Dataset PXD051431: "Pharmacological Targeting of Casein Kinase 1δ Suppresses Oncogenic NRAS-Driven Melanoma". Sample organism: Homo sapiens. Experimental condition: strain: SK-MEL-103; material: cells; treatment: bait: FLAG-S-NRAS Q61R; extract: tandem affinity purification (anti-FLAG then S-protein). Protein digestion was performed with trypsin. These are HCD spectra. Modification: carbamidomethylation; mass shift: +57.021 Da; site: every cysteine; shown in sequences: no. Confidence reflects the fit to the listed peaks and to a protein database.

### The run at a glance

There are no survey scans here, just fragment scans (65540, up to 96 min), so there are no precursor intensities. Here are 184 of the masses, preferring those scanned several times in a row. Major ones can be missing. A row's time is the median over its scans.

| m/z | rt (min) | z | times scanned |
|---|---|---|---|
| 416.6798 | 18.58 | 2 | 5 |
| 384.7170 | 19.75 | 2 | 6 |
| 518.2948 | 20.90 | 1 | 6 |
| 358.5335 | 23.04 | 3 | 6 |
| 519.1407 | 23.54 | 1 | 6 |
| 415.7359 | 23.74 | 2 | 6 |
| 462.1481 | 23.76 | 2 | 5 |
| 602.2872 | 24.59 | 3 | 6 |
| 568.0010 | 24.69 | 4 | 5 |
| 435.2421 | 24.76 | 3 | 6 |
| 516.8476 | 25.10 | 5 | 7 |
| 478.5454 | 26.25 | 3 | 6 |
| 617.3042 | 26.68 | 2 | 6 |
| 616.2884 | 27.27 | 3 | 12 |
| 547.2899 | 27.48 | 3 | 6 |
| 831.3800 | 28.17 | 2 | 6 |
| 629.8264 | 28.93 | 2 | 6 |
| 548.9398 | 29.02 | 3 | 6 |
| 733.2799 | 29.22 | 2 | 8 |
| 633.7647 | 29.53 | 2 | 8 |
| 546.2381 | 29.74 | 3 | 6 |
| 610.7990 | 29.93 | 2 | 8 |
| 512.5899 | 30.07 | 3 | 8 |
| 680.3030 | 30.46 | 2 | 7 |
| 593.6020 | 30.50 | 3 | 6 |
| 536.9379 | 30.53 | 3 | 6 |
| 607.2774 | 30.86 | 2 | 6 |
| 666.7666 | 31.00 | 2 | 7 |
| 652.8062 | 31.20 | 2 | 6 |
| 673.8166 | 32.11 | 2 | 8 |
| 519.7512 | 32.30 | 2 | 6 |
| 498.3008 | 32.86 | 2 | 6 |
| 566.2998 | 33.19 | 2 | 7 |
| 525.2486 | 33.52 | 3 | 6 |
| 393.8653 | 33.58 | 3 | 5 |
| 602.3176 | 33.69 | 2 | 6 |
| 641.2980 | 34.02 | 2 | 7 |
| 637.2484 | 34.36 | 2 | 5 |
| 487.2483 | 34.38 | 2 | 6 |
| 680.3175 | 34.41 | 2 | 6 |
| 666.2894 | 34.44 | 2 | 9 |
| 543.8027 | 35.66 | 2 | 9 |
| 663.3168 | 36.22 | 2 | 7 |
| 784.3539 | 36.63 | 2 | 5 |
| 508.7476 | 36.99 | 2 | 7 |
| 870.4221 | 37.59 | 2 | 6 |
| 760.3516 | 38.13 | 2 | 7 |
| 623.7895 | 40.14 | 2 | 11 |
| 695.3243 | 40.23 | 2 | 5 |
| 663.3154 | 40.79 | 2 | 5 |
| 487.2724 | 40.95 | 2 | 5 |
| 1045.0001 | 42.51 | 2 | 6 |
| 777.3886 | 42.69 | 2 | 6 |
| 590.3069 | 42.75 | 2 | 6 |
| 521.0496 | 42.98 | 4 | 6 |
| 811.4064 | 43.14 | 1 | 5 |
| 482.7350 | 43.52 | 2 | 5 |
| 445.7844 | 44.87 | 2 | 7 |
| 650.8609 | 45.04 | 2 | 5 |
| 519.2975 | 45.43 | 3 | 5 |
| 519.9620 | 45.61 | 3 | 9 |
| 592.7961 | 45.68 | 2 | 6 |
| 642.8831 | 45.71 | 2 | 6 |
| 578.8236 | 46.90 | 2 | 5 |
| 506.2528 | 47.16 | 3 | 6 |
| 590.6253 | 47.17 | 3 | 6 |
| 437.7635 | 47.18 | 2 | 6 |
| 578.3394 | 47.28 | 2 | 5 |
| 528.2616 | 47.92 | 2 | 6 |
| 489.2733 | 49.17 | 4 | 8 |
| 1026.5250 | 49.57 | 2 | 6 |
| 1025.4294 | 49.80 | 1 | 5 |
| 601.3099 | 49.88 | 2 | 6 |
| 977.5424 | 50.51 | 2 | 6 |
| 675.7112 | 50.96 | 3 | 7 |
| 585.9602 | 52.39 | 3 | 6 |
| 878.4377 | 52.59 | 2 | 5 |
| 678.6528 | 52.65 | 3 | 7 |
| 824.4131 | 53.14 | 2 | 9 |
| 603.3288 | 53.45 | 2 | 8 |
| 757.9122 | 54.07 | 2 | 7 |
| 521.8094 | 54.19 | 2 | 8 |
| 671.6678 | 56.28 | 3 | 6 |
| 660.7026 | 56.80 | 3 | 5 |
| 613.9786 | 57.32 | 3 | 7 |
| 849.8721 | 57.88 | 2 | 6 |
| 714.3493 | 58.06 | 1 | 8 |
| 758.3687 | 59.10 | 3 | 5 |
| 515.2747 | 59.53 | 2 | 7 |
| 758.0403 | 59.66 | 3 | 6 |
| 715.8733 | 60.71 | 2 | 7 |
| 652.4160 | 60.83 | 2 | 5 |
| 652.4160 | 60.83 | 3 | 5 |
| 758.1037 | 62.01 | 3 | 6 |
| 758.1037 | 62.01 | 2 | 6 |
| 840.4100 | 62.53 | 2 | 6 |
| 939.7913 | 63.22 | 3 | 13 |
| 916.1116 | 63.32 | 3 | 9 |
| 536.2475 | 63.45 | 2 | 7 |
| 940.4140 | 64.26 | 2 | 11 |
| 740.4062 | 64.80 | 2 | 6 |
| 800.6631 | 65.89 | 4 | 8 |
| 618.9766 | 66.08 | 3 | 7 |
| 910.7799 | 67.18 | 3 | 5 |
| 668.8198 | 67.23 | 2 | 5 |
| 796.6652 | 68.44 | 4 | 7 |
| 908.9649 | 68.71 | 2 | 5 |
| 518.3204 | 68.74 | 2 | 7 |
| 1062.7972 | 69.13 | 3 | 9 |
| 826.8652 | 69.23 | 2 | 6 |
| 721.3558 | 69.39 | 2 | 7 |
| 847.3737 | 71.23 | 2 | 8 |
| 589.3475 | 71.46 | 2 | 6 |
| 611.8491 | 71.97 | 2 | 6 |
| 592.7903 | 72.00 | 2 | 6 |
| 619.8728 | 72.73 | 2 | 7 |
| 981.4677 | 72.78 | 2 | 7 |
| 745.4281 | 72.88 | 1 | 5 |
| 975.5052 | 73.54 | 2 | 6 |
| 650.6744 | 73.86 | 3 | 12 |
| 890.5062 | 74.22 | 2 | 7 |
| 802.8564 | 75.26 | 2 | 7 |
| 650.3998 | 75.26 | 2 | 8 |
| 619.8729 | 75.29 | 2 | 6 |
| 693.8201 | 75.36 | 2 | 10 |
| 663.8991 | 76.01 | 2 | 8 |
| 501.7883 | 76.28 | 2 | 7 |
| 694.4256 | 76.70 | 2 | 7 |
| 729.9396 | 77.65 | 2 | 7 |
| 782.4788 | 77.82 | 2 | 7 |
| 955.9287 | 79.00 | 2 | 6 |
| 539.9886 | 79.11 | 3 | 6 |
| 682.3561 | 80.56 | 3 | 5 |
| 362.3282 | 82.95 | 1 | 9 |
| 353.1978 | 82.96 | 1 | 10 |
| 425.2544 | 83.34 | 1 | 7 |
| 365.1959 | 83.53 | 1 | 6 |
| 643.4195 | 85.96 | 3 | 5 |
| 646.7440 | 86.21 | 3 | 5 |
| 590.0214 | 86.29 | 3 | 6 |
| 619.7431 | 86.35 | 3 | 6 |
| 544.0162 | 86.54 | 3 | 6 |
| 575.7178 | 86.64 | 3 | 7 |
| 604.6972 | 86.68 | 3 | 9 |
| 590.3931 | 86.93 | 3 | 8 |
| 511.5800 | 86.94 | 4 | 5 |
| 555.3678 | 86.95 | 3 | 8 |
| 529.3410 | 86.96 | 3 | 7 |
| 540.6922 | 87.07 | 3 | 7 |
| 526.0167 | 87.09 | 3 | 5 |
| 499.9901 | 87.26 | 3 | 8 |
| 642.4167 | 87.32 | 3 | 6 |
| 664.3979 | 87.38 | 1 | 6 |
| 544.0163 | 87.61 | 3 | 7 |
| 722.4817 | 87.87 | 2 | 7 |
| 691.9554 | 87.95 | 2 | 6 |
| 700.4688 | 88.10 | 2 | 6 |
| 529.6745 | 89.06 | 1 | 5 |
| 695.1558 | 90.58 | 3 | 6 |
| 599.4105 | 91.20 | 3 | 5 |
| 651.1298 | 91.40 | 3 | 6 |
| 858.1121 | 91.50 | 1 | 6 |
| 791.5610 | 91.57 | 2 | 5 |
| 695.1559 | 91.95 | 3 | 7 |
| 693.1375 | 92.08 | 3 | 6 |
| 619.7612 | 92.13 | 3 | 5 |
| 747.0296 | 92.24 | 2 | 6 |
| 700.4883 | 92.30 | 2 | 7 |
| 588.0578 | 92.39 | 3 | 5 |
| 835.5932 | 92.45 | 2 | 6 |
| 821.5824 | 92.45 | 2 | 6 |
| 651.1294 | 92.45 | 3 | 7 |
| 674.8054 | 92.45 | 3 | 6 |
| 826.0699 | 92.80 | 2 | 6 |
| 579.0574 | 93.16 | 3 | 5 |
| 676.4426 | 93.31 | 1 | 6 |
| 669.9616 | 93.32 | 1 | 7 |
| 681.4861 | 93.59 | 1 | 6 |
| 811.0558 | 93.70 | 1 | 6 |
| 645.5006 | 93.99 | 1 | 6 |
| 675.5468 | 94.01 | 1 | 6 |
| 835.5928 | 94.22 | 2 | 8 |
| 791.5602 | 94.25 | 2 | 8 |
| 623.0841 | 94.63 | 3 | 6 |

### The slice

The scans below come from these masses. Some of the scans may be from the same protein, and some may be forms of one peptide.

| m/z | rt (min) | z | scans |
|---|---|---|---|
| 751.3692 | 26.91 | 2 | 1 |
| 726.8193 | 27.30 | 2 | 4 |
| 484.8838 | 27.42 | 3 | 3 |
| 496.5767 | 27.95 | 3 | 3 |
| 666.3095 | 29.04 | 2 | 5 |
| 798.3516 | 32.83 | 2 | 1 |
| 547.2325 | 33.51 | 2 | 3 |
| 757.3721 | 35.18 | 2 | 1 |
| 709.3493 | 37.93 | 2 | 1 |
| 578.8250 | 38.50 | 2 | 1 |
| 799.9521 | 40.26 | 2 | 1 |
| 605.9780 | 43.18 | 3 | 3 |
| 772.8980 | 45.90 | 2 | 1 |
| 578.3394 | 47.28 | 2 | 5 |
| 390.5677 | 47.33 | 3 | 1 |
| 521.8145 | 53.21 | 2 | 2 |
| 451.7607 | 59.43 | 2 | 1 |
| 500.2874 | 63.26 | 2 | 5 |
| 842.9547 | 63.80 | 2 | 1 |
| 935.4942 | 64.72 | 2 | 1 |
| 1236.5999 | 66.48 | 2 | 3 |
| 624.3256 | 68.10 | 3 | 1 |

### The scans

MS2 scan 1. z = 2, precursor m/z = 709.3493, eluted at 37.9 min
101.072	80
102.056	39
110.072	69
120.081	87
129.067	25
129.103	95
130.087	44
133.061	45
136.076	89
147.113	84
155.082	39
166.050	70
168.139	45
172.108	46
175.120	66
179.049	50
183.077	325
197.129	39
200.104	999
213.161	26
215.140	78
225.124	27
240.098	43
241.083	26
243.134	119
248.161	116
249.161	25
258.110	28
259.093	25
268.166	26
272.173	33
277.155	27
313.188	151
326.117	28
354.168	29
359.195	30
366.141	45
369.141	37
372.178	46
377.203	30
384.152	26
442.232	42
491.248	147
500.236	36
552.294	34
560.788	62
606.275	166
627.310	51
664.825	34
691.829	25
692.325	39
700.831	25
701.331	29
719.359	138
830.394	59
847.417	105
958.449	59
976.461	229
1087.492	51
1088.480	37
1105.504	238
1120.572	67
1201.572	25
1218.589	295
Labelled peaks: y1+ (147.11); y2+ (248.16); y3+ (377.20); y4+ (491.25); y5+ (606.28); y6+ (719.36); y7+ (847.42); y8+ (976.46); y9+ (1105.50); y10+ (1218.59); b2+ (200.10); b3+ (313.19); b4+ (442.23); y1-H2O+ (129.10); y1-NH3+ (130.09); y3-H2O+ (359.20); y7-NH3+ (830.39); y8-H2O+ (958.45); y9-H2O+ (1087.49); y9-NH3+ (1088.48); y10-NH3+ (1201.57); y11-H2O++ (664.83); b2-NH3+ (183.08); a2+ (172.11); p-NH3++ (700.83); internal-LE-CO (215.14); internal-LE-H2O (225.12); internal-EQ-H2O (240.10); internal-EE-H2O (241.08); internal-LE (243.13); internal-EQ (258.11); internal-EE (259.09); internal-LEE-H2O (354.17); internal-LEE (372.18); internal-QLEE (500.24); imm. Q (101.07); imm. E (102.06); p-NH3++ isotope (701.33)
Peptide matches:
1) AQLEEQLDNETK (confident)
Source protein: Myosin-9 (MYH9, P35579)

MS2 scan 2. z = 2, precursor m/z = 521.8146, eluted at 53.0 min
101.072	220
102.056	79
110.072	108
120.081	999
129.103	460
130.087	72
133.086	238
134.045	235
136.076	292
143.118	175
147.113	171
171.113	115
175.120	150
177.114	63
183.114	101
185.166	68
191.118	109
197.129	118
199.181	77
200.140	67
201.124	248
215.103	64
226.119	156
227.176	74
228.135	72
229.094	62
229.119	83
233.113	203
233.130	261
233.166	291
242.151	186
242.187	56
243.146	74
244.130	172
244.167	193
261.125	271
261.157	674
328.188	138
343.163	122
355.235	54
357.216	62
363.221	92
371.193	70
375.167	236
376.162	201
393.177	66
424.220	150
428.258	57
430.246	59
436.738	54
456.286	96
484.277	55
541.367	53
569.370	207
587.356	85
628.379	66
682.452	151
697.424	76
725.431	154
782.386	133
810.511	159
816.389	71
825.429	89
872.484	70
Labelled peaks: y1+ (134.05); y2+ (233.11); b2+ (242.19); b3+ (357.22); b4+ (456.29); b5+ (569.37); b6+ (682.45); b7+ (810.51); y2-H2O+ (215.10); y3-H2O+ (343.16); imm. Q (101.07)
Peptide matches:
1) LKDVLLQVD (probable)
Source protein: Myosin-9 (MYH9, P35579)

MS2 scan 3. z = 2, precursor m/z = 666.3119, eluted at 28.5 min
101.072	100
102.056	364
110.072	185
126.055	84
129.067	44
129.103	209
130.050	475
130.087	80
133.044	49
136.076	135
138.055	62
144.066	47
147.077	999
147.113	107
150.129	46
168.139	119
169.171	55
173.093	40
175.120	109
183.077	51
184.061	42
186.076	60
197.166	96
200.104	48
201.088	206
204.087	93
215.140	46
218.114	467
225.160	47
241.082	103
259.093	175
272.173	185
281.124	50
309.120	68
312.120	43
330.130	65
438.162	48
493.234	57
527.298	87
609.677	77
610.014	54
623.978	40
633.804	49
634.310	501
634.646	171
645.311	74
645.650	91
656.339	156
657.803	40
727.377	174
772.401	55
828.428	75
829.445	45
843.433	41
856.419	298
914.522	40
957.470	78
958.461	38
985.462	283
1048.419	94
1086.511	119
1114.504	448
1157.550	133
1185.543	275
Labelled peaks: y1+ (147.08); y2+ (218.11); b4+ (527.30); b5+ (656.34); b6+ (727.38); b7+ (856.42); b8+ (985.46); b8++ (493.23); b9+ (1114.50); b10+ (1185.54); y1-H2O+ (129.07); y1-NH3+ (130.05); y2-H2O+ (200.10); y2-NH3+ (201.09); y3-NH3+ (330.13); a7+ (828.43); a8+ (957.47); a9+ (1086.51); a10+ (1157.55); internal-EE-H2O (241.08); internal-EE (259.09); imm. Q (101.07); imm. E (102.06)
Peptide matches:
1) RQLEEAEEEAQ (confident)
Source protein: Myosin-9 (MYH9, P35579)

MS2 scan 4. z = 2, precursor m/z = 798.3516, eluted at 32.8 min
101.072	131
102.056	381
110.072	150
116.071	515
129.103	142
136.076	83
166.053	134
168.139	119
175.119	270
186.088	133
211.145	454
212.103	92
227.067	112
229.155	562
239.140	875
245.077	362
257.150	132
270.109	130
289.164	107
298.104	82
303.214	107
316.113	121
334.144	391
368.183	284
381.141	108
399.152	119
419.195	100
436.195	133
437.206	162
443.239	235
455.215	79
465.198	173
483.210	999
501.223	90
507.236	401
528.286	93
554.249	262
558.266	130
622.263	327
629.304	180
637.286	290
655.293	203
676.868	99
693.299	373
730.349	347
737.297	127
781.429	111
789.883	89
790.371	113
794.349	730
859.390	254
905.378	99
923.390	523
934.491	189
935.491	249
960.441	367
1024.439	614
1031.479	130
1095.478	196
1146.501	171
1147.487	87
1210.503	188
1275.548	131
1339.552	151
Labelled peaks: y1+ (175.12); y2+ (289.16); y3+ (436.20); y4+ (507.24); y5+ (622.26); y6+ (693.30); y7+ (794.35); y8+ (923.39); y9+ (1024.44); y10+ (1095.48); y11+ (1210.50); y12+ (1339.55); b2+ (257.15); b4+ (501.22); y4-CH4SO+ (443.24); y5-CH4SO+ (558.27); y6-CH4SO+ (629.30); y7-CH4SO+ (730.35); y8-CH4SO+ (859.39); y8-H2O+ (905.38); y9-CH4SO+ (960.44); y10-CH4SO+ (1031.48); y11-CH4SO+ (1146.50); y12-CH4SO+ (1275.55); b2-H2O+ (239.14); b3-H2O+ (368.18); b4-H2O+ (483.21); b5-H2O+ (554.25); b6-H2O+ (655.29); a1+ (116.07); a2+ (229.16); internal-ED-H2O (227.07); internal-ED (245.08); internal-EDA-H2O (298.10); internal-EDA (316.11); imm. E (102.06)
Peptide matches:
1) E[Methyl]LEDATETADAM[Oxidation]NR (probable)
Source protein: Myosin-9 (MYH9, P35579)

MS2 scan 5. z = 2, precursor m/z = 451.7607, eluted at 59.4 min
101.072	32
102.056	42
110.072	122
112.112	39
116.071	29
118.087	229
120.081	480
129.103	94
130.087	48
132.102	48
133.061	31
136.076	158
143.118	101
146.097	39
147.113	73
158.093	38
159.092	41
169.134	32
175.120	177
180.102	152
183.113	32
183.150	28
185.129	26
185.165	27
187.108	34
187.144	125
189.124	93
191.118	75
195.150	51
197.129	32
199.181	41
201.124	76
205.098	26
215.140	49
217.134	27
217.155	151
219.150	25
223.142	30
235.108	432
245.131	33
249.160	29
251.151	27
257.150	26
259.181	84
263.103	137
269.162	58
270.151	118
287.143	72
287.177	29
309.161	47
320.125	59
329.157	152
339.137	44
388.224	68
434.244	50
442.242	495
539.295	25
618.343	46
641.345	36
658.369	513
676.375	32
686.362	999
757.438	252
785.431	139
Labelled peaks: y1+ (118.09); y2+ (217.16); b3+ (329.16); b4+ (442.24); b5+ (539.30); b5++ (270.15); b6+ (686.36); b7+ (785.43); a6+ (658.37); a7+ (757.44); internal-PF-CO (217.13); internal-PF (245.13); imm. F (120.08)
Peptide matches:
1) RGDLPFVV (probable)
Source protein: Myosin-9 (MYH9, P35579)

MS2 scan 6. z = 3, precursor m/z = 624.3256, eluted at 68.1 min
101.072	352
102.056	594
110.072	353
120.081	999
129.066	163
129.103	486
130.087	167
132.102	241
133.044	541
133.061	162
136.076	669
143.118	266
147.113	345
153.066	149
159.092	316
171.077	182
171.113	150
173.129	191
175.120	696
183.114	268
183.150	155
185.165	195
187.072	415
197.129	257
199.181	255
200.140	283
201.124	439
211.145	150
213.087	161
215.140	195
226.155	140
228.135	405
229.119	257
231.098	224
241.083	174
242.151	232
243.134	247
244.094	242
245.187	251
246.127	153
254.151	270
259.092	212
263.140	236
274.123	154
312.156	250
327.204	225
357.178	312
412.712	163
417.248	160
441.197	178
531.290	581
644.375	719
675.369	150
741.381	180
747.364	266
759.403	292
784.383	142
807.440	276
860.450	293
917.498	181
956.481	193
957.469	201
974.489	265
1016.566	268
Labelled peaks: y1+ (175.12); y3+ (417.25); y4+ (531.29); y5+ (644.38); y6+ (759.40); y7+ (860.45); y8+ (974.49); b2+ (187.07); b7+ (784.38); y8-H2O+ (956.48); y8-NH3+ (957.47); internal-N[Deamidated]LQ (357.18); imm. Q (101.07); imm. E (102.06)
Peptide matches:
1) AN[Deamidated]LQIDQINTDLNLER (confident)
Source protein: Myosin-9 (MYH9, P35579)

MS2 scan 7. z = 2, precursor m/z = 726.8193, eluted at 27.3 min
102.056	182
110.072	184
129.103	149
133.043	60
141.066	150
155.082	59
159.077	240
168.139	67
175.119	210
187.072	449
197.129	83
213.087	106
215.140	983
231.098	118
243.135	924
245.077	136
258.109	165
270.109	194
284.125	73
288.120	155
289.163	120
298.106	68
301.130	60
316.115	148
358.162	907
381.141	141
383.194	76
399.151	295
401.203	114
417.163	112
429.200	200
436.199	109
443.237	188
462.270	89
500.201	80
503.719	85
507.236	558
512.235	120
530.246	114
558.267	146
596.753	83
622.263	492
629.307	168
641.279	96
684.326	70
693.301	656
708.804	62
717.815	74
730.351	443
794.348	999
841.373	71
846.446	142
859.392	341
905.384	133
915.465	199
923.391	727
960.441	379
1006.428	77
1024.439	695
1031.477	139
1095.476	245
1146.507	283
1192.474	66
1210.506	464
Relative to scan 4, this peptide measures about 143.06 Da lighter. Recurring here: scan 4's y4+, y5+, y6+, y7+, y8+, y9+, y10+ and y11+. Shifted by that mass: that scan's b4+ to 358.16 (b3+ here).
Labelled peaks: y1+ (175.12); y2+ (289.16); y3+ (436.20); y4+ (507.24); y5+ (622.26); y6+ (693.30); y7+ (794.35); y8+ (923.39); y9+ (1024.44); y10+ (1095.48); y11+ (1210.51); b2+ (243.14); b3+ (358.16); b4+ (429.20); b5+ (530.25); y4-CH4SO+ (443.24); y5-CH4SO+ (558.27); y6-CH4SO+ (629.31); y7-CH4SO+ (730.35); y8-CH4SO+ (859.39); y8-H2O+ (905.38); y9-CH4SO+ (960.44); y9-H2O+ (1006.43); y9-H2O++ (503.72); y10-CH4SO+ (1031.48); y11-CH4SO+ (1146.51); y11-H2O++ (596.75); b5-H2O+ (512.24); b6-H2O+ (641.28); a2+ (215.14); a4+ (401.20); p-H2O++ (717.82); internal-DA-CO (159.08); internal-DA (187.07); internal-TE-H2O (213.09); internal-TE (231.10); internal-ED (245.08); internal-ADA (258.11); internal-DAT-H2O (270.11); internal-DAT (288.12); internal-EDA-H2O (298.11); internal-EDA (316.12); internal-EDAT (417.16); imm. E (102.06)
Peptide matches:
1) LEDATETADAM[Oxidation]NR (confident)
Source protein: Myosin-9 (MYH9, P35579)

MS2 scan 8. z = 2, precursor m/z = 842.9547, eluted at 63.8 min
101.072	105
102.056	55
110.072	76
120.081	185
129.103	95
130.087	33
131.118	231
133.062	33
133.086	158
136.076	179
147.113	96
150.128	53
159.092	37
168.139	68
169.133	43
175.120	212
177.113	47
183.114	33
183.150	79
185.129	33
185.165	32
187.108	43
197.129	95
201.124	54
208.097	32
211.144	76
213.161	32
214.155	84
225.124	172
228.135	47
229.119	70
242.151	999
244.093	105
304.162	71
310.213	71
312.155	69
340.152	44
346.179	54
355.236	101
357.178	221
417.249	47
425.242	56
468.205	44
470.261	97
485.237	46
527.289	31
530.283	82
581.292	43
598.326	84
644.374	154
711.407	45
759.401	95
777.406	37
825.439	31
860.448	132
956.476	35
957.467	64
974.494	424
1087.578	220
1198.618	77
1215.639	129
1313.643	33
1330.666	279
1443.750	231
Relative to scan 6, this peptide measures about 186.06 Da lighter. Recurring here: scan 6's y1+, y3+, y5+, y6+, y7+ and y8+. Moved by the same mass: scan 6's b7+ to 598.33 (b5+ here).
Labelled peaks: y1+ (175.12); y2+ (304.16); y3+ (417.25); y5+ (644.37); y6+ (759.40); y7+ (860.45); y8+ (974.49); y9+ (1087.58); y10+ (1215.64); y11+ (1330.67); y12+ (1443.75); b2+ (242.15); b3+ (355.24); b4+ (470.26); b5+ (598.33); b6+ (711.41); y8-H2O+ (956.48); y8-NH3+ (957.47); y10-NH3+ (1198.62); y11-NH3+ (1313.64); y13-H2O++ (777.41); b2-NH3+ (225.12); b5-NH3+ (581.29); a2+ (214.16); internal-ID-CO (201.12); internal-IN (228.14); internal-ID (229.12); internal-DQ (244.09); internal-QID (357.18); internal-QIDQ (485.24); imm. Q (101.07); imm. E (102.06)
Peptide matches:
1) LQIDQINTDLNLER (confident)
Source protein: Myosin-9 (MYH9, P35579)

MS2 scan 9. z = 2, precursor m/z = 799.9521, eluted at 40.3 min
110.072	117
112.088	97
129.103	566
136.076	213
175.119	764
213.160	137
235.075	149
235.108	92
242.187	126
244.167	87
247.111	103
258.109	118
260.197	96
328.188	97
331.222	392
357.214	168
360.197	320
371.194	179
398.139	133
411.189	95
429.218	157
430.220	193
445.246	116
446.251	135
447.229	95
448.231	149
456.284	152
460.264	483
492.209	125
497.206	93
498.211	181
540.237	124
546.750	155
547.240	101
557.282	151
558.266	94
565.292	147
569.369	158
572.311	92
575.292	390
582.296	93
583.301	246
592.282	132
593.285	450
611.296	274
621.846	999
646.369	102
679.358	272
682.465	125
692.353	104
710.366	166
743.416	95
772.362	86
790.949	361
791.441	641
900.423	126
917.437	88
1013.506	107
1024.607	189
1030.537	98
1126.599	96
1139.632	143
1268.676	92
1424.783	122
Relative to scan 2, the neutral mass is about 556.27 Da heavier. The peaks in common include that scan's b2+, b3+, b4+ and b5+.
Labelled peaks: y1+ (175.12); y2+ (331.22); y3+ (460.26); y4+ (575.29); y8+ (1030.54); y9++ (572.31); y10++ (621.85); y11++ (679.36); b2+ (242.19); b3+ (357.21); b4+ (456.28); b5+ (569.37); b9+ (1024.61); b10+ (1139.63); b11+ (1268.68); b12+ (1424.78); y4-H2O+ (557.28); y4-NH3+ (558.27); y6-NH3+ (772.36); y7-NH3+ (900.42); y8-NH3+ (1013.51); y9-NH3+ (1126.60); p-H2O++ (790.95); p-NH3++ (791.44); internal-VL (213.16); internal-DVL (328.19); imm. R-NH3 (112.09)
Peptide matches:
1) LKDVLLQVDDERR (confident)
Source protein: Myosin-9 (MYH9, P35579)

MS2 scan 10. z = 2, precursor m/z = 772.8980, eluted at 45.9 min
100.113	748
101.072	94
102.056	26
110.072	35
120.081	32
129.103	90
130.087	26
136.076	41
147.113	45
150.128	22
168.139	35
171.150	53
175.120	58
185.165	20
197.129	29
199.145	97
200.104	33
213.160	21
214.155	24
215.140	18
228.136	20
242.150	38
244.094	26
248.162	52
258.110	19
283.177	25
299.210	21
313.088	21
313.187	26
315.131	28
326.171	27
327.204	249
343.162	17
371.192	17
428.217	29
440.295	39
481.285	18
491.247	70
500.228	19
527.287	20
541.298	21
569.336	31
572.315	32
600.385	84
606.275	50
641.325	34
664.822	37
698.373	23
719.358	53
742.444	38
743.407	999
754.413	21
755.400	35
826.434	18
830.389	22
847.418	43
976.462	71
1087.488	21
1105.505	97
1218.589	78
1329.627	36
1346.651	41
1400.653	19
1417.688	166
Labelled peaks: -
Peptide matches: no confident match

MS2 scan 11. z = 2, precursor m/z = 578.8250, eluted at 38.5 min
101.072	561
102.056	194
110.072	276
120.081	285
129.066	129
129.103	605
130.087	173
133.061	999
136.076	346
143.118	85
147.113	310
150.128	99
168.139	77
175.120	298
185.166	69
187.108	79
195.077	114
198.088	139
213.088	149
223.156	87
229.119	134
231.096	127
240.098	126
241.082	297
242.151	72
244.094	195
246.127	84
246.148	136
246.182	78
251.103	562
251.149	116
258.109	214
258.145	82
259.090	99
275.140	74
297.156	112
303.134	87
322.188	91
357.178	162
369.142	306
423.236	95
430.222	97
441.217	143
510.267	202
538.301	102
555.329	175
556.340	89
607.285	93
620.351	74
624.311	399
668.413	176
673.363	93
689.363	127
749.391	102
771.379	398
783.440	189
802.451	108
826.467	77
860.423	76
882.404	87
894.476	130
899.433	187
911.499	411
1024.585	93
Labelled peaks: y1+ (133.06); y2+ (246.15); b5+ (555.33); b6+ (668.41); b7+ (783.44); b8+ (911.50); b9+ (1024.59); y2-NH3+ (229.12); y3-NH3+ (357.18); b3-NH3+ (297.16); b5-NH3+ (538.30); b8-NH3+ (894.48); imm. Q (101.07)
Peptide matches:
1) KANLQIDQIN (confident)
Source protein: Myosin-9 (MYH9, P35579)

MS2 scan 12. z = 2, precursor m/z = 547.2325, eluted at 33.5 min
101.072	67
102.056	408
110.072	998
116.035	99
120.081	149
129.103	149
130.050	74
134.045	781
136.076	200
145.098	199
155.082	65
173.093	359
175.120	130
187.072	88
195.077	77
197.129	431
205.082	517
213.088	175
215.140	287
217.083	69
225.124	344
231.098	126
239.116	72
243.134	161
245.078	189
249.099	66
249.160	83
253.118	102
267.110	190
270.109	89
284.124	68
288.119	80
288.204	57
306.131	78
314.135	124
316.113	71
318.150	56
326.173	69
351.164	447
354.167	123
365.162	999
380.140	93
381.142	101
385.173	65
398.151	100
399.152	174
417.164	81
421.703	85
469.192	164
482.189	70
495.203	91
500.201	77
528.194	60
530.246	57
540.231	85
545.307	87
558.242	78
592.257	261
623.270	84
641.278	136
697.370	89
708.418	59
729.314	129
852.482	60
Labelled peaks: y1+ (134.05); y2+ (205.08); y3+ (306.13); b2+ (243.13); b5+ (558.24); y1-H2O+ (116.04); y2-H2O+ (187.07); y3-H2O+ (288.12); y4-H2O+ (417.16); b2-H2O+ (225.12); b3-H2O+ (354.17); b4-H2O+ (469.19); b5-H2O+ (540.23); b6-H2O+ (641.28); a1+ (102.06); a2+ (215.14); a5+ (530.25); internal-EDA (316.11)
Peptide matches:
1) ELEDATETAD (confident)
Source protein: Myosin-9 (MYH9, P35579)

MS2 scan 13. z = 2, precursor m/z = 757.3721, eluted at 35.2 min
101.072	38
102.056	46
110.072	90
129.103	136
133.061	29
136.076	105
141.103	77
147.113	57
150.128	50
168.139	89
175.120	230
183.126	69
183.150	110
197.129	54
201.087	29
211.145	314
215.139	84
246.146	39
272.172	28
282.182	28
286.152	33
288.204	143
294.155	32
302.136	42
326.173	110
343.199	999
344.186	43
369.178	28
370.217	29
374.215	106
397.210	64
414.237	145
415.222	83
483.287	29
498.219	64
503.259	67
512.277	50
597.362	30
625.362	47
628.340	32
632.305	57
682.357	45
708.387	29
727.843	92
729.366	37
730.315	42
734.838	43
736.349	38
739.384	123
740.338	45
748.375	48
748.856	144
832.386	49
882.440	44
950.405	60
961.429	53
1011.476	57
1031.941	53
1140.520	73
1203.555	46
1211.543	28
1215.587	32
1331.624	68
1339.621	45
Labelled peaks: y1+ (175.12); y3+ (374.22); y4+ (503.26); y5+ (632.31); y7+ (832.39); y8+ (961.43); y10+ (1203.56); y11+ (1331.62); b1+ (183.13); b5+ (682.36); b7+ (882.44); b8+ (1011.48); b9+ (1140.52); b10+ (1211.54); b11+ (1339.62); y2-NH3+ (286.15); b2-NH3+ (294.16); p-H2O++ (748.38); p-NH3++ (748.86); imm. Q (101.07); imm. E (102.06)
Peptide matches:
1) [Delta:H(2)C(2)]-RQLEEAEEEAQR (probable)
Source protein: Myosin-9 (MYH9, P35579)

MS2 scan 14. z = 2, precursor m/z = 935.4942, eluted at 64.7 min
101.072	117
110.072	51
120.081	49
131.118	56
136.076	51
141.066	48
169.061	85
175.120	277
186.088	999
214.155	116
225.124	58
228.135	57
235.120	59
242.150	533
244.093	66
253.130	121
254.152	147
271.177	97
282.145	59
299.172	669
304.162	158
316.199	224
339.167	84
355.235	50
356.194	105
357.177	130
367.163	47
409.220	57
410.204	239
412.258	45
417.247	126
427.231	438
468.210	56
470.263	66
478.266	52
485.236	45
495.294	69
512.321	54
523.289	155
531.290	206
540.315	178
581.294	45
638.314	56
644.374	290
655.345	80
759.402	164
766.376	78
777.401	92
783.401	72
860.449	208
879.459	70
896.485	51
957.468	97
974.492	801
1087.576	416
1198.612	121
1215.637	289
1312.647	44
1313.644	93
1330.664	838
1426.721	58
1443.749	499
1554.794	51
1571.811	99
Relative to scan 6, the neutral mass is about 0.98 Da lighter. Shared peaks include scan 6's y1+, y3+, y4+, y5+, y6+, y7+ and y8+. Moved by the same mass: that scan's b2+ to 186.09, b7+ to 783.40.
Labelled peaks: y1+ (175.12); y2+ (304.16); y3+ (417.25); y4+ (531.29); y5+ (644.37); y6+ (759.40); y7+ (860.45); y8+ (974.49); y9+ (1087.58); y10+ (1215.64); y11+ (1330.66); y12+ (1443.75); y13+ (1571.81); b2+ (186.09); b3+ (299.17); b4+ (427.23); b5+ (540.32); b6+ (655.35); b7+ (783.40); b8+ (896.49); y8-NH3+ (957.47); y10-NH3+ (1198.61); y11-H2O+ (1312.65); y11-NH3+ (1313.64); y12-NH3+ (1426.72); y13-H2O++ (777.40); b2-NH3+ (169.06); b3-NH3+ (282.15); b4-H2O+ (409.22); b4-NH3+ (410.20); b5-NH3+ (523.29); b6-NH3+ (638.31); b7-NH3+ (766.38); b8-NH3+ (879.46); a3+ (271.18); a5+ (512.32); internal-LQ-CO (214.16); internal-NL (228.14); internal-LQ (242.15); internal-DQ (244.09); internal-LQI (355.24); internal-NLQ (356.19); internal-QID (357.18); internal-LQID (470.26); internal-QIDQ (485.24); imm. Q (101.07)
Peptide matches:
1) ANLQIDQINTDLNLER (confident)
Source protein: Myosin-9 (MYH9, P35579)

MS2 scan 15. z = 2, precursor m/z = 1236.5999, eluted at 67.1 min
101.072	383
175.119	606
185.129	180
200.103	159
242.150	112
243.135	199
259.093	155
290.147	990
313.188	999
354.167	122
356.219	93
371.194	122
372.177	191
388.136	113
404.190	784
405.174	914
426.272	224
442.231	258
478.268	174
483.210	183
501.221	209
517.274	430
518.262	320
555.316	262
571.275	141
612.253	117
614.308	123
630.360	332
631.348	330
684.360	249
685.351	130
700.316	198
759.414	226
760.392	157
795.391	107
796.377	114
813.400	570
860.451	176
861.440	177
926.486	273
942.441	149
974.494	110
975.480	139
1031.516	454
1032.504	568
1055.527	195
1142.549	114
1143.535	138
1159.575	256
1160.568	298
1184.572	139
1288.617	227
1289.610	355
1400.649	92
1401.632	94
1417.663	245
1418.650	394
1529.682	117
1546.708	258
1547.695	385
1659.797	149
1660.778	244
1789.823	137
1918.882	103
Labelled peaks: y1+ (175.12); y2+ (290.15); y3+ (404.19); y4+ (517.27); y5+ (630.36); y7+ (860.45); y8+ (974.49); y9+ (1031.52); y10+ (1159.58); y11+ (1288.62); y12+ (1417.66); y13+ (1546.71); y14+ (1659.80); b2+ (185.13); b3+ (313.19); b4+ (426.27); b5+ (555.32); b6+ (684.36); b7+ (813.40); b8+ (926.49); b9+ (1055.53); b10+ (1184.57); y10-NH3+ (1142.55); y13-NH3+ (1529.68); b7-H2O+ (795.39); b7-NH3+ (796.38); internal-AQ (200.10); internal-QL (242.15); internal-LE (243.14); internal-EE (259.09); internal-LEE-H2O (354.17); internal-ELI (356.22); internal-QLE (371.19); internal-LEE (372.18); internal-EEE (388.14); internal-AQLE (442.23); internal-LEEE (501.22); imm. Q (101.07); y11+ isotope (1289.61)
Peptide matches:
1) IAQLEEELEEEQGNTELINDR (confident)
Source protein: Myosin-9 (MYH9, P35579)

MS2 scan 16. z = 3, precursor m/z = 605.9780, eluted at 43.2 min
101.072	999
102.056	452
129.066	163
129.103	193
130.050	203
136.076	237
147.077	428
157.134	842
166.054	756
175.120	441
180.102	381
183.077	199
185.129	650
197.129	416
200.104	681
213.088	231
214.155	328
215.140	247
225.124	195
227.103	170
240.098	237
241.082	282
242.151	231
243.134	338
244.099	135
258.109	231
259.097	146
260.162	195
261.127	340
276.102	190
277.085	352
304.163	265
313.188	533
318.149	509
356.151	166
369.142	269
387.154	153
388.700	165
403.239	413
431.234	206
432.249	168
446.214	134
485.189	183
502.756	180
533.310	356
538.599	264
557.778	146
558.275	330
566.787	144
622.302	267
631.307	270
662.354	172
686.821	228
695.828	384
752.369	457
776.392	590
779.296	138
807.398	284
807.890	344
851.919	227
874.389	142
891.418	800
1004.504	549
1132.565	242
Labelled peaks: y1+ (175.12); y2+ (304.16); y4+ (533.31); y5+ (662.35); y6+ (776.39); y6++ (388.70); y7+ (891.42); y7++ (446.21); y8+ (1004.50); y8++ (502.76); y9+ (1132.57); y9++ (566.79); y10++ (631.31); y11++ (695.83); y12++ (752.37); y14++ (851.92); b2+ (185.13); b3+ (313.19); y7-NH3+ (874.39); y9-H2O++ (557.78); y9-NH3++ (558.28); y10-H2O++ (622.30); y11-H2O++ (686.82); y13-H2O++ (807.40); y13-NH3++ (807.89); a2+ (157.13); internal-AQ (200.10); internal-QL-CO (214.16); internal-LE-CO (215.14); internal-LE-H2O (225.12); internal-EQ-H2O (240.10); internal-QL (242.15); internal-LE (243.13); internal-EQ (258.11); internal-EEQ-H2O (369.14); internal-EEQ (387.15); imm. Q (101.07); imm. E (102.06)
Peptide matches:
1) IAQLEEQLDNETKER (confident)
Source protein: Myosin-9 (MYH9, P35579)

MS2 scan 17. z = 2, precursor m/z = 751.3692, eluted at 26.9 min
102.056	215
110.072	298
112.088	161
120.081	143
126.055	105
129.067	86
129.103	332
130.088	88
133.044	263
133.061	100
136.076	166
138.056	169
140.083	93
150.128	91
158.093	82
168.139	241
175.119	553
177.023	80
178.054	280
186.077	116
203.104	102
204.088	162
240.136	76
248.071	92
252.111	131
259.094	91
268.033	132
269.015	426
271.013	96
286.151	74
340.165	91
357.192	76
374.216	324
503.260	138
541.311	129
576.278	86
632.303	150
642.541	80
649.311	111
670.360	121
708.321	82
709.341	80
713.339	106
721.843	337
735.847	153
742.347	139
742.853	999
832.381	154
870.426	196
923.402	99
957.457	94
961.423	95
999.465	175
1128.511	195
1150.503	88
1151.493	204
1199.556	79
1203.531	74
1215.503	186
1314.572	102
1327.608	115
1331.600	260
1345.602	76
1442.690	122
Compared with scan 13, this peptide measures about 12.01 Da lighter. Recurring here: scan 13's y1+, y3+, y4+, y5+, y7+, y8+, y10+ and y11+. Shifted by that mass: scan 13's b5+ to 670.36, b7+ to 870.43, b8+ to 999.47, b9+ to 1128.51, b10+ to 1199.56.
Labelled peaks: y1+ (175.12); y3+ (374.22); y4+ (503.26); y5+ (632.30); y7+ (832.38); y8+ (961.42); y10+ (1203.53); y11+ (1331.60); b4+ (541.31); b5+ (670.36); b7+ (870.43); b8+ (999.47); b9+ (1128.51); b10+ (1199.56); b11+ (1327.61); y1-NH3+ (158.09); y2-NH3+ (286.15); y3-NH3+ (357.19); y11-NH3+ (1314.57); p-H2O++ (742.35); p-NH3++ (742.85); internal-EE (259.09); imm. E (102.06); imm. R-NH3 (112.09)
Peptide matches:
1) R[Methyl]QLEEAEEEAQR (likely)
2) RQLE[Methyl]EAEEEAQR (unlikely)
The doubt is over which residue is modified.
Source protein: Myosin-9 (MYH9, P35579)

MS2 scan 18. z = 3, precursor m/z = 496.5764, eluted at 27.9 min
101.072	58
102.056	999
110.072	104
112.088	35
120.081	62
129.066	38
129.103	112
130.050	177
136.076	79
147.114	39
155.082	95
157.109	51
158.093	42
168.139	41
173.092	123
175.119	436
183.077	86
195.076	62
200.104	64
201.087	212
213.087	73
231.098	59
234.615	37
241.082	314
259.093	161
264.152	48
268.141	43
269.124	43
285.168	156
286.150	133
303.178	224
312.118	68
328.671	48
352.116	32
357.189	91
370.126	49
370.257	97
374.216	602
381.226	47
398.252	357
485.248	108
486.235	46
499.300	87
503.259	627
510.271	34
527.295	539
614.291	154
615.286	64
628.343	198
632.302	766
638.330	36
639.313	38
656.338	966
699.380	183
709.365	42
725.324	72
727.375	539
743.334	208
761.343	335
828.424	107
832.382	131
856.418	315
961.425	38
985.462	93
Relative to scan 13, this peptide measures about 26.02 Da lighter. Shared peaks include that scan's y1+, y3+, y4+, y5+, y7+ and y8+. Shifted by that mass: that scan's b5+ to 656.34, b7+ to 856.42, b8+ to 985.46.
Labelled peaks: y1+ (175.12); y2+ (303.18); y3+ (374.22); y4+ (503.26); y5+ (632.30); y6+ (761.34); y7+ (832.38); y8+ (961.43); b2+ (285.17); b3+ (398.25); b4+ (527.30); b4++ (264.15); b5+ (656.34); b5++ (328.67); b6+ (727.38); b7+ (856.42); b8+ (985.46); y1-H2O+ (157.11); y1-NH3+ (158.09); y2-NH3+ (286.15); y3-NH3+ (357.19); y4-H2O+ (485.25); y4-NH3+ (486.24); y5-H2O+ (614.29); y6-H2O+ (743.33); b2-NH3+ (268.14); b3-NH3+ (381.23); b4-NH3+ (510.27); b5-H2O+ (638.33); b5-NH3+ (639.31); b6-H2O+ (709.37); a3+ (370.26); a4+ (499.30); a5+ (628.34); a6+ (699.38); a7+ (828.42); internal-EA-CO (173.09); internal-EA-H2O (183.08); internal-AQ (200.10); internal-EA (201.09); internal-EE-CO (231.10); internal-EE-H2O (241.08); internal-EE (259.09); imm. Q (101.07); imm. E (102.06); imm. R-NH3 (112.09)
Peptide matches:
1) RQLEEAEEEAQR (confident)
Source protein: Myosin-9 (MYH9, P35579)

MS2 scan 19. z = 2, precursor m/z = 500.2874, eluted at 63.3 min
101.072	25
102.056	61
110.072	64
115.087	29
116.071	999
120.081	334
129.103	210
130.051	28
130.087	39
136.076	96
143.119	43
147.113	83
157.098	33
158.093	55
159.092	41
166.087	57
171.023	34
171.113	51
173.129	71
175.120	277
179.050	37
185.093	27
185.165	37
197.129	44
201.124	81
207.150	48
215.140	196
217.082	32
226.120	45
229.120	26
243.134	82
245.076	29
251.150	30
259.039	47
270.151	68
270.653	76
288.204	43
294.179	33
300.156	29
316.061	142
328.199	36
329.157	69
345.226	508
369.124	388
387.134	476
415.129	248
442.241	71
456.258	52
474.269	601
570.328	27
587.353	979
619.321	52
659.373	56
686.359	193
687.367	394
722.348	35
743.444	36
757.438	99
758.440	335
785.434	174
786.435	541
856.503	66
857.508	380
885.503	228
Relative to scan 5, the neutral mass is about 97.05 Da heavier. The peaks in common include that scan's b3+, b4+, b5++, b6+ and b7+. Shifted by that mass: that scan's y1+ to 215.14 (y2+ here).
Labelled peaks: y1+ (116.07); y2+ (215.14); y7+ (786.44); b3+ (329.16); b4+ (442.24); b5++ (270.15); b6+ (686.36); b7+ (785.43); y2-H2O+ (197.13); a7+ (757.44); imm. F (120.08)
Peptide matches:
1) RGDLPFVVP (confident)
Source protein: Myosin-9 (MYH9, P35579)

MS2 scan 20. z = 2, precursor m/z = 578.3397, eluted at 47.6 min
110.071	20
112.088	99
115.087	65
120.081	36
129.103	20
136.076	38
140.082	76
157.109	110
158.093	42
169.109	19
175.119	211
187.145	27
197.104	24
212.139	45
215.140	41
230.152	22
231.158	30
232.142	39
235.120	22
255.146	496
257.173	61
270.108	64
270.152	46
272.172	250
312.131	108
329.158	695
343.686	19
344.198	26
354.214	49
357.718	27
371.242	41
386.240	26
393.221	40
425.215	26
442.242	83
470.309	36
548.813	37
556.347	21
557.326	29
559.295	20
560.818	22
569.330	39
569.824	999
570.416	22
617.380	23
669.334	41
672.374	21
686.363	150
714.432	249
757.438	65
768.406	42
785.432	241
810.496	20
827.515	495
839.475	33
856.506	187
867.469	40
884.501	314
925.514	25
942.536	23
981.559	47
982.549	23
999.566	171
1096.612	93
Relative to scan 19, the neutral mass is about 156.10 Da heavier. Shared peaks include scan 19's b3+, b4+, b5++, b6+ and b7+. Shifted by that mass: that scan's y1+ to 272.17 (y2+ here), y2+ to 371.24 (y3+ here), y7+ to 942.54 (y8+ here).
Labelled peaks: y1+ (175.12); y2+ (272.17); y3+ (371.24); y4+ (470.31); y5+ (617.38); y6+ (714.43); y6++ (357.72); y7+ (827.52); y8+ (942.54); y9+ (999.57); b3+ (329.16); b4+ (442.24); b5++ (270.15); b6+ (686.36); b6++ (343.69); b7+ (785.43); b7++ (393.22); b8+ (884.50); b9+ (981.56); y1-H2O+ (157.11); y1-NH3+ (158.09); y2-NH3+ (255.15); y3-NH3+ (354.21); y7-NH3+ (810.50); y8-NH3+ (925.51); b2-NH3+ (197.10); b3-NH3+ (312.13); b4-NH3+ (425.22); b6-NH3+ (669.33); b7-NH3+ (768.41); b8-NH3+ (867.47); a7+ (757.44); a8+ (856.51); p-H2O++ (569.33); p-NH3++ (569.82); internal-PFV (344.20); imm. R-NH3 (112.09); imm. F (120.08)
Peptide matches:
1) RGDLPFVVPR (confident)
Source protein: Myosin-9 (MYH9, P35579)

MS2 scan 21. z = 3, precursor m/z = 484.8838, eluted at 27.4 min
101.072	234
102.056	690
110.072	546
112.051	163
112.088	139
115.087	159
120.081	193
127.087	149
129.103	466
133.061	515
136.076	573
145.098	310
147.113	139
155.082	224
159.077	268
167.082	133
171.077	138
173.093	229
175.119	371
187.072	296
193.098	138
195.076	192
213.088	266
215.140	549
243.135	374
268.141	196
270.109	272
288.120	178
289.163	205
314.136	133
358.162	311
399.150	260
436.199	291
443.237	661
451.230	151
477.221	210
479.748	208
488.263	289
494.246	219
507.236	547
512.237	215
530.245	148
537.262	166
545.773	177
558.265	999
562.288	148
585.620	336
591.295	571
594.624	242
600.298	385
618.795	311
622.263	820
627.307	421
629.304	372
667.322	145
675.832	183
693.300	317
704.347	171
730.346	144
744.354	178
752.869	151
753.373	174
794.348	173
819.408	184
The same neutral mass as scan 7, at another charge and at about the same time. The peaks in common include that scan's b5+, y1+, y2+, y3+, y4+, y5+, y6+ and y7+.
Labelled peaks: y1+ (175.12); y2+ (289.16); y3+ (436.20); y4+ (507.24); y5+ (622.26); y6+ (693.30); y7+ (794.35); b2+ (243.14); b3+ (358.16); b5+ (530.25); y4-CH4SO+ (443.24); y5-CH4SO+ (558.27); y6-CH4SO+ (629.30); y7-CH4SO+ (730.35); b5-H2O+ (512.24); a2+ (215.14); internal-DAT-H2O (270.11); internal-DAT (288.12); imm. E (102.06); imm. R-NH3 (112.09)
Peptide matches:
1) LEDATETADAM[Oxidation]NR (confident)
Source protein: Myosin-9 (MYH9, P35579)

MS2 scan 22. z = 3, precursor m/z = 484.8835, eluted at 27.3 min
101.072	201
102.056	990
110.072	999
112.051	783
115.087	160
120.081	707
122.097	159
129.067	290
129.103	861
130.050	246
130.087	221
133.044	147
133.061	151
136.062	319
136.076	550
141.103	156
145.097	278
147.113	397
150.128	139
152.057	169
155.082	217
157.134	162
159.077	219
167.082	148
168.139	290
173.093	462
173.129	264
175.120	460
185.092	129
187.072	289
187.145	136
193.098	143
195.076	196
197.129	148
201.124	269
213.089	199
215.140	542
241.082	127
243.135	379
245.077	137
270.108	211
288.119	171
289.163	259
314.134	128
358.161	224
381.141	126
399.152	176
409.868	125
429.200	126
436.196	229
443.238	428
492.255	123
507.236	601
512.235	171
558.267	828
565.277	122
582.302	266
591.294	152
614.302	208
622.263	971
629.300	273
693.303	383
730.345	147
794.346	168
Same precursor as scan 21 and at about the same time. Recurring here: scan 21's b3+, y1+, y2+, y3+, y4+, y5+, y6+ and y7+.
Labelled peaks: y1+ (175.12); y2+ (289.16); y3+ (436.20); y4+ (507.24); y5+ (622.26); y6+ (693.30); y7+ (794.35); b2+ (243.14); b3+ (358.16); b4+ (429.20); y4-CH4SO+ (443.24); y5-CH4SO+ (558.27); y6-CH4SO+ (629.30); y7-CH4SO+ (730.35); b5-H2O+ (512.24); a2+ (215.14); internal-DAT-H2O (270.11); internal-DAT (288.12); imm. E (102.06)
Peptide matches:
1) LEDATETADAM[Oxidation]NR (confident)
Source protein: Myosin-9 (MYH9, P35579)

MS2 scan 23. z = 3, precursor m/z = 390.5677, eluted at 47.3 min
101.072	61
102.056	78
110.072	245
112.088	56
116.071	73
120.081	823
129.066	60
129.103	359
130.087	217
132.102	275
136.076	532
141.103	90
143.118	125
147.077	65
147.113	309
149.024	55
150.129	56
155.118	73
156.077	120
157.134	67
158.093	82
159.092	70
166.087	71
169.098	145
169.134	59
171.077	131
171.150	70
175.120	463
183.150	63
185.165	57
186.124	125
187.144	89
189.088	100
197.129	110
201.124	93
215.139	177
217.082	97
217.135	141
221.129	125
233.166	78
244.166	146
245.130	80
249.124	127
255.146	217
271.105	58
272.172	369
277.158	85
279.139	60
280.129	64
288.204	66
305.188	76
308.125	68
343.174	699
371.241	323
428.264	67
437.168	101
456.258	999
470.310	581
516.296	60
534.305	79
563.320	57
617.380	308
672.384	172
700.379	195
Labelled peaks: y1+ (175.12); y2+ (272.17); y3+ (371.24); y3++ (186.12); y4+ (470.31); y5+ (617.38); b3+ (343.17); b4+ (456.26); b5++ (277.16); b6+ (700.38); y1-NH3+ (158.09); y2-NH3+ (255.15); a4+ (428.26); a6+ (672.38); internal-VP-CO (169.13); internal-VP (197.13); internal-PF-CO (217.14); internal-PF (245.13); imm. R-NH3 (112.09); imm. F (120.08)
Peptide matches:
1) RGD[Methyl]LPFVVPR (possible)
2) R[Methyl]GDLPFVVPR (possible)
The doubt is over which residue is modified.
Source protein: Myosin-9 (MYH9, P35579)

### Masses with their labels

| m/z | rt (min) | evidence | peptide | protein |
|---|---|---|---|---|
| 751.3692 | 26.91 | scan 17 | R[Methyl]QLEEAEEEAQR (site uncertain) | MYH9 |
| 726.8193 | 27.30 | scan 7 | LEDATETADAM[Oxidation]NR | MYH9 |
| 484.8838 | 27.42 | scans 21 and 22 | LEDATETADAM[Oxidation]NR | MYH9 |
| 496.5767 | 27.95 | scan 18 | RQLEEAEEEAQR | MYH9 |
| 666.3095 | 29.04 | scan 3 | RQLEEAEEEAQ | MYH9 |
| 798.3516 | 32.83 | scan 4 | E[Methyl]LEDATETADAM[Oxidation]NR | MYH9 |
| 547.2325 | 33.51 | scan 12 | ELEDATETAD | MYH9 |
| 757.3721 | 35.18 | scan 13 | [Delta:H(2)C(2)]-RQLEEAEEEAQR | MYH9 |
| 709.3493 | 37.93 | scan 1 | AQLEEQLDNETK | MYH9 |
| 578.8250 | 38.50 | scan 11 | KANLQIDQIN | MYH9 |
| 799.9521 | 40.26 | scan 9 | LKDVLLQVDDERR | MYH9 |
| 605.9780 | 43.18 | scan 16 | IAQLEEQLDNETKER | MYH9 |
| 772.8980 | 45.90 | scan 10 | unknown | - |
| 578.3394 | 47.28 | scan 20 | RGDLPFVVPR | MYH9 |
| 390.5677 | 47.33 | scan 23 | RGD[Methyl]LPFVVPR (site uncertain) | MYH9 |
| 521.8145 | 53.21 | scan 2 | LKDVLLQVD | MYH9 |
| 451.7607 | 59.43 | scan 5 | RGDLPFVV | MYH9 |
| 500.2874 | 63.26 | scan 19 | RGDLPFVVP | MYH9 |
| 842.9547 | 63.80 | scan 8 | LQIDQINTDLNLER | MYH9 |
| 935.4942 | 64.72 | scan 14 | ANLQIDQINTDLNLER | MYH9 |
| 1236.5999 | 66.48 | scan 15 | IAQLEEELEEEQGNTELINDR | MYH9 |
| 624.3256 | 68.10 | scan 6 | AN[Deamidated]LQIDQINTDLNLER | MYH9 |

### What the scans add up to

- Scans 1, 2, 3, 4, 5, 6, 7, 8, 9, 11, 12, 13, 14, 15, 16, 17, 18, 19, 20, 21, 22 and 23: 16 peptides of Myosin-9 (MYH9, P35579). These scans cover residues 1731-1751, 1754-1770, 1816-1830, 1844-1856, 1877-1888, 1899-1912 and 1923-1932 of its 1960 residues.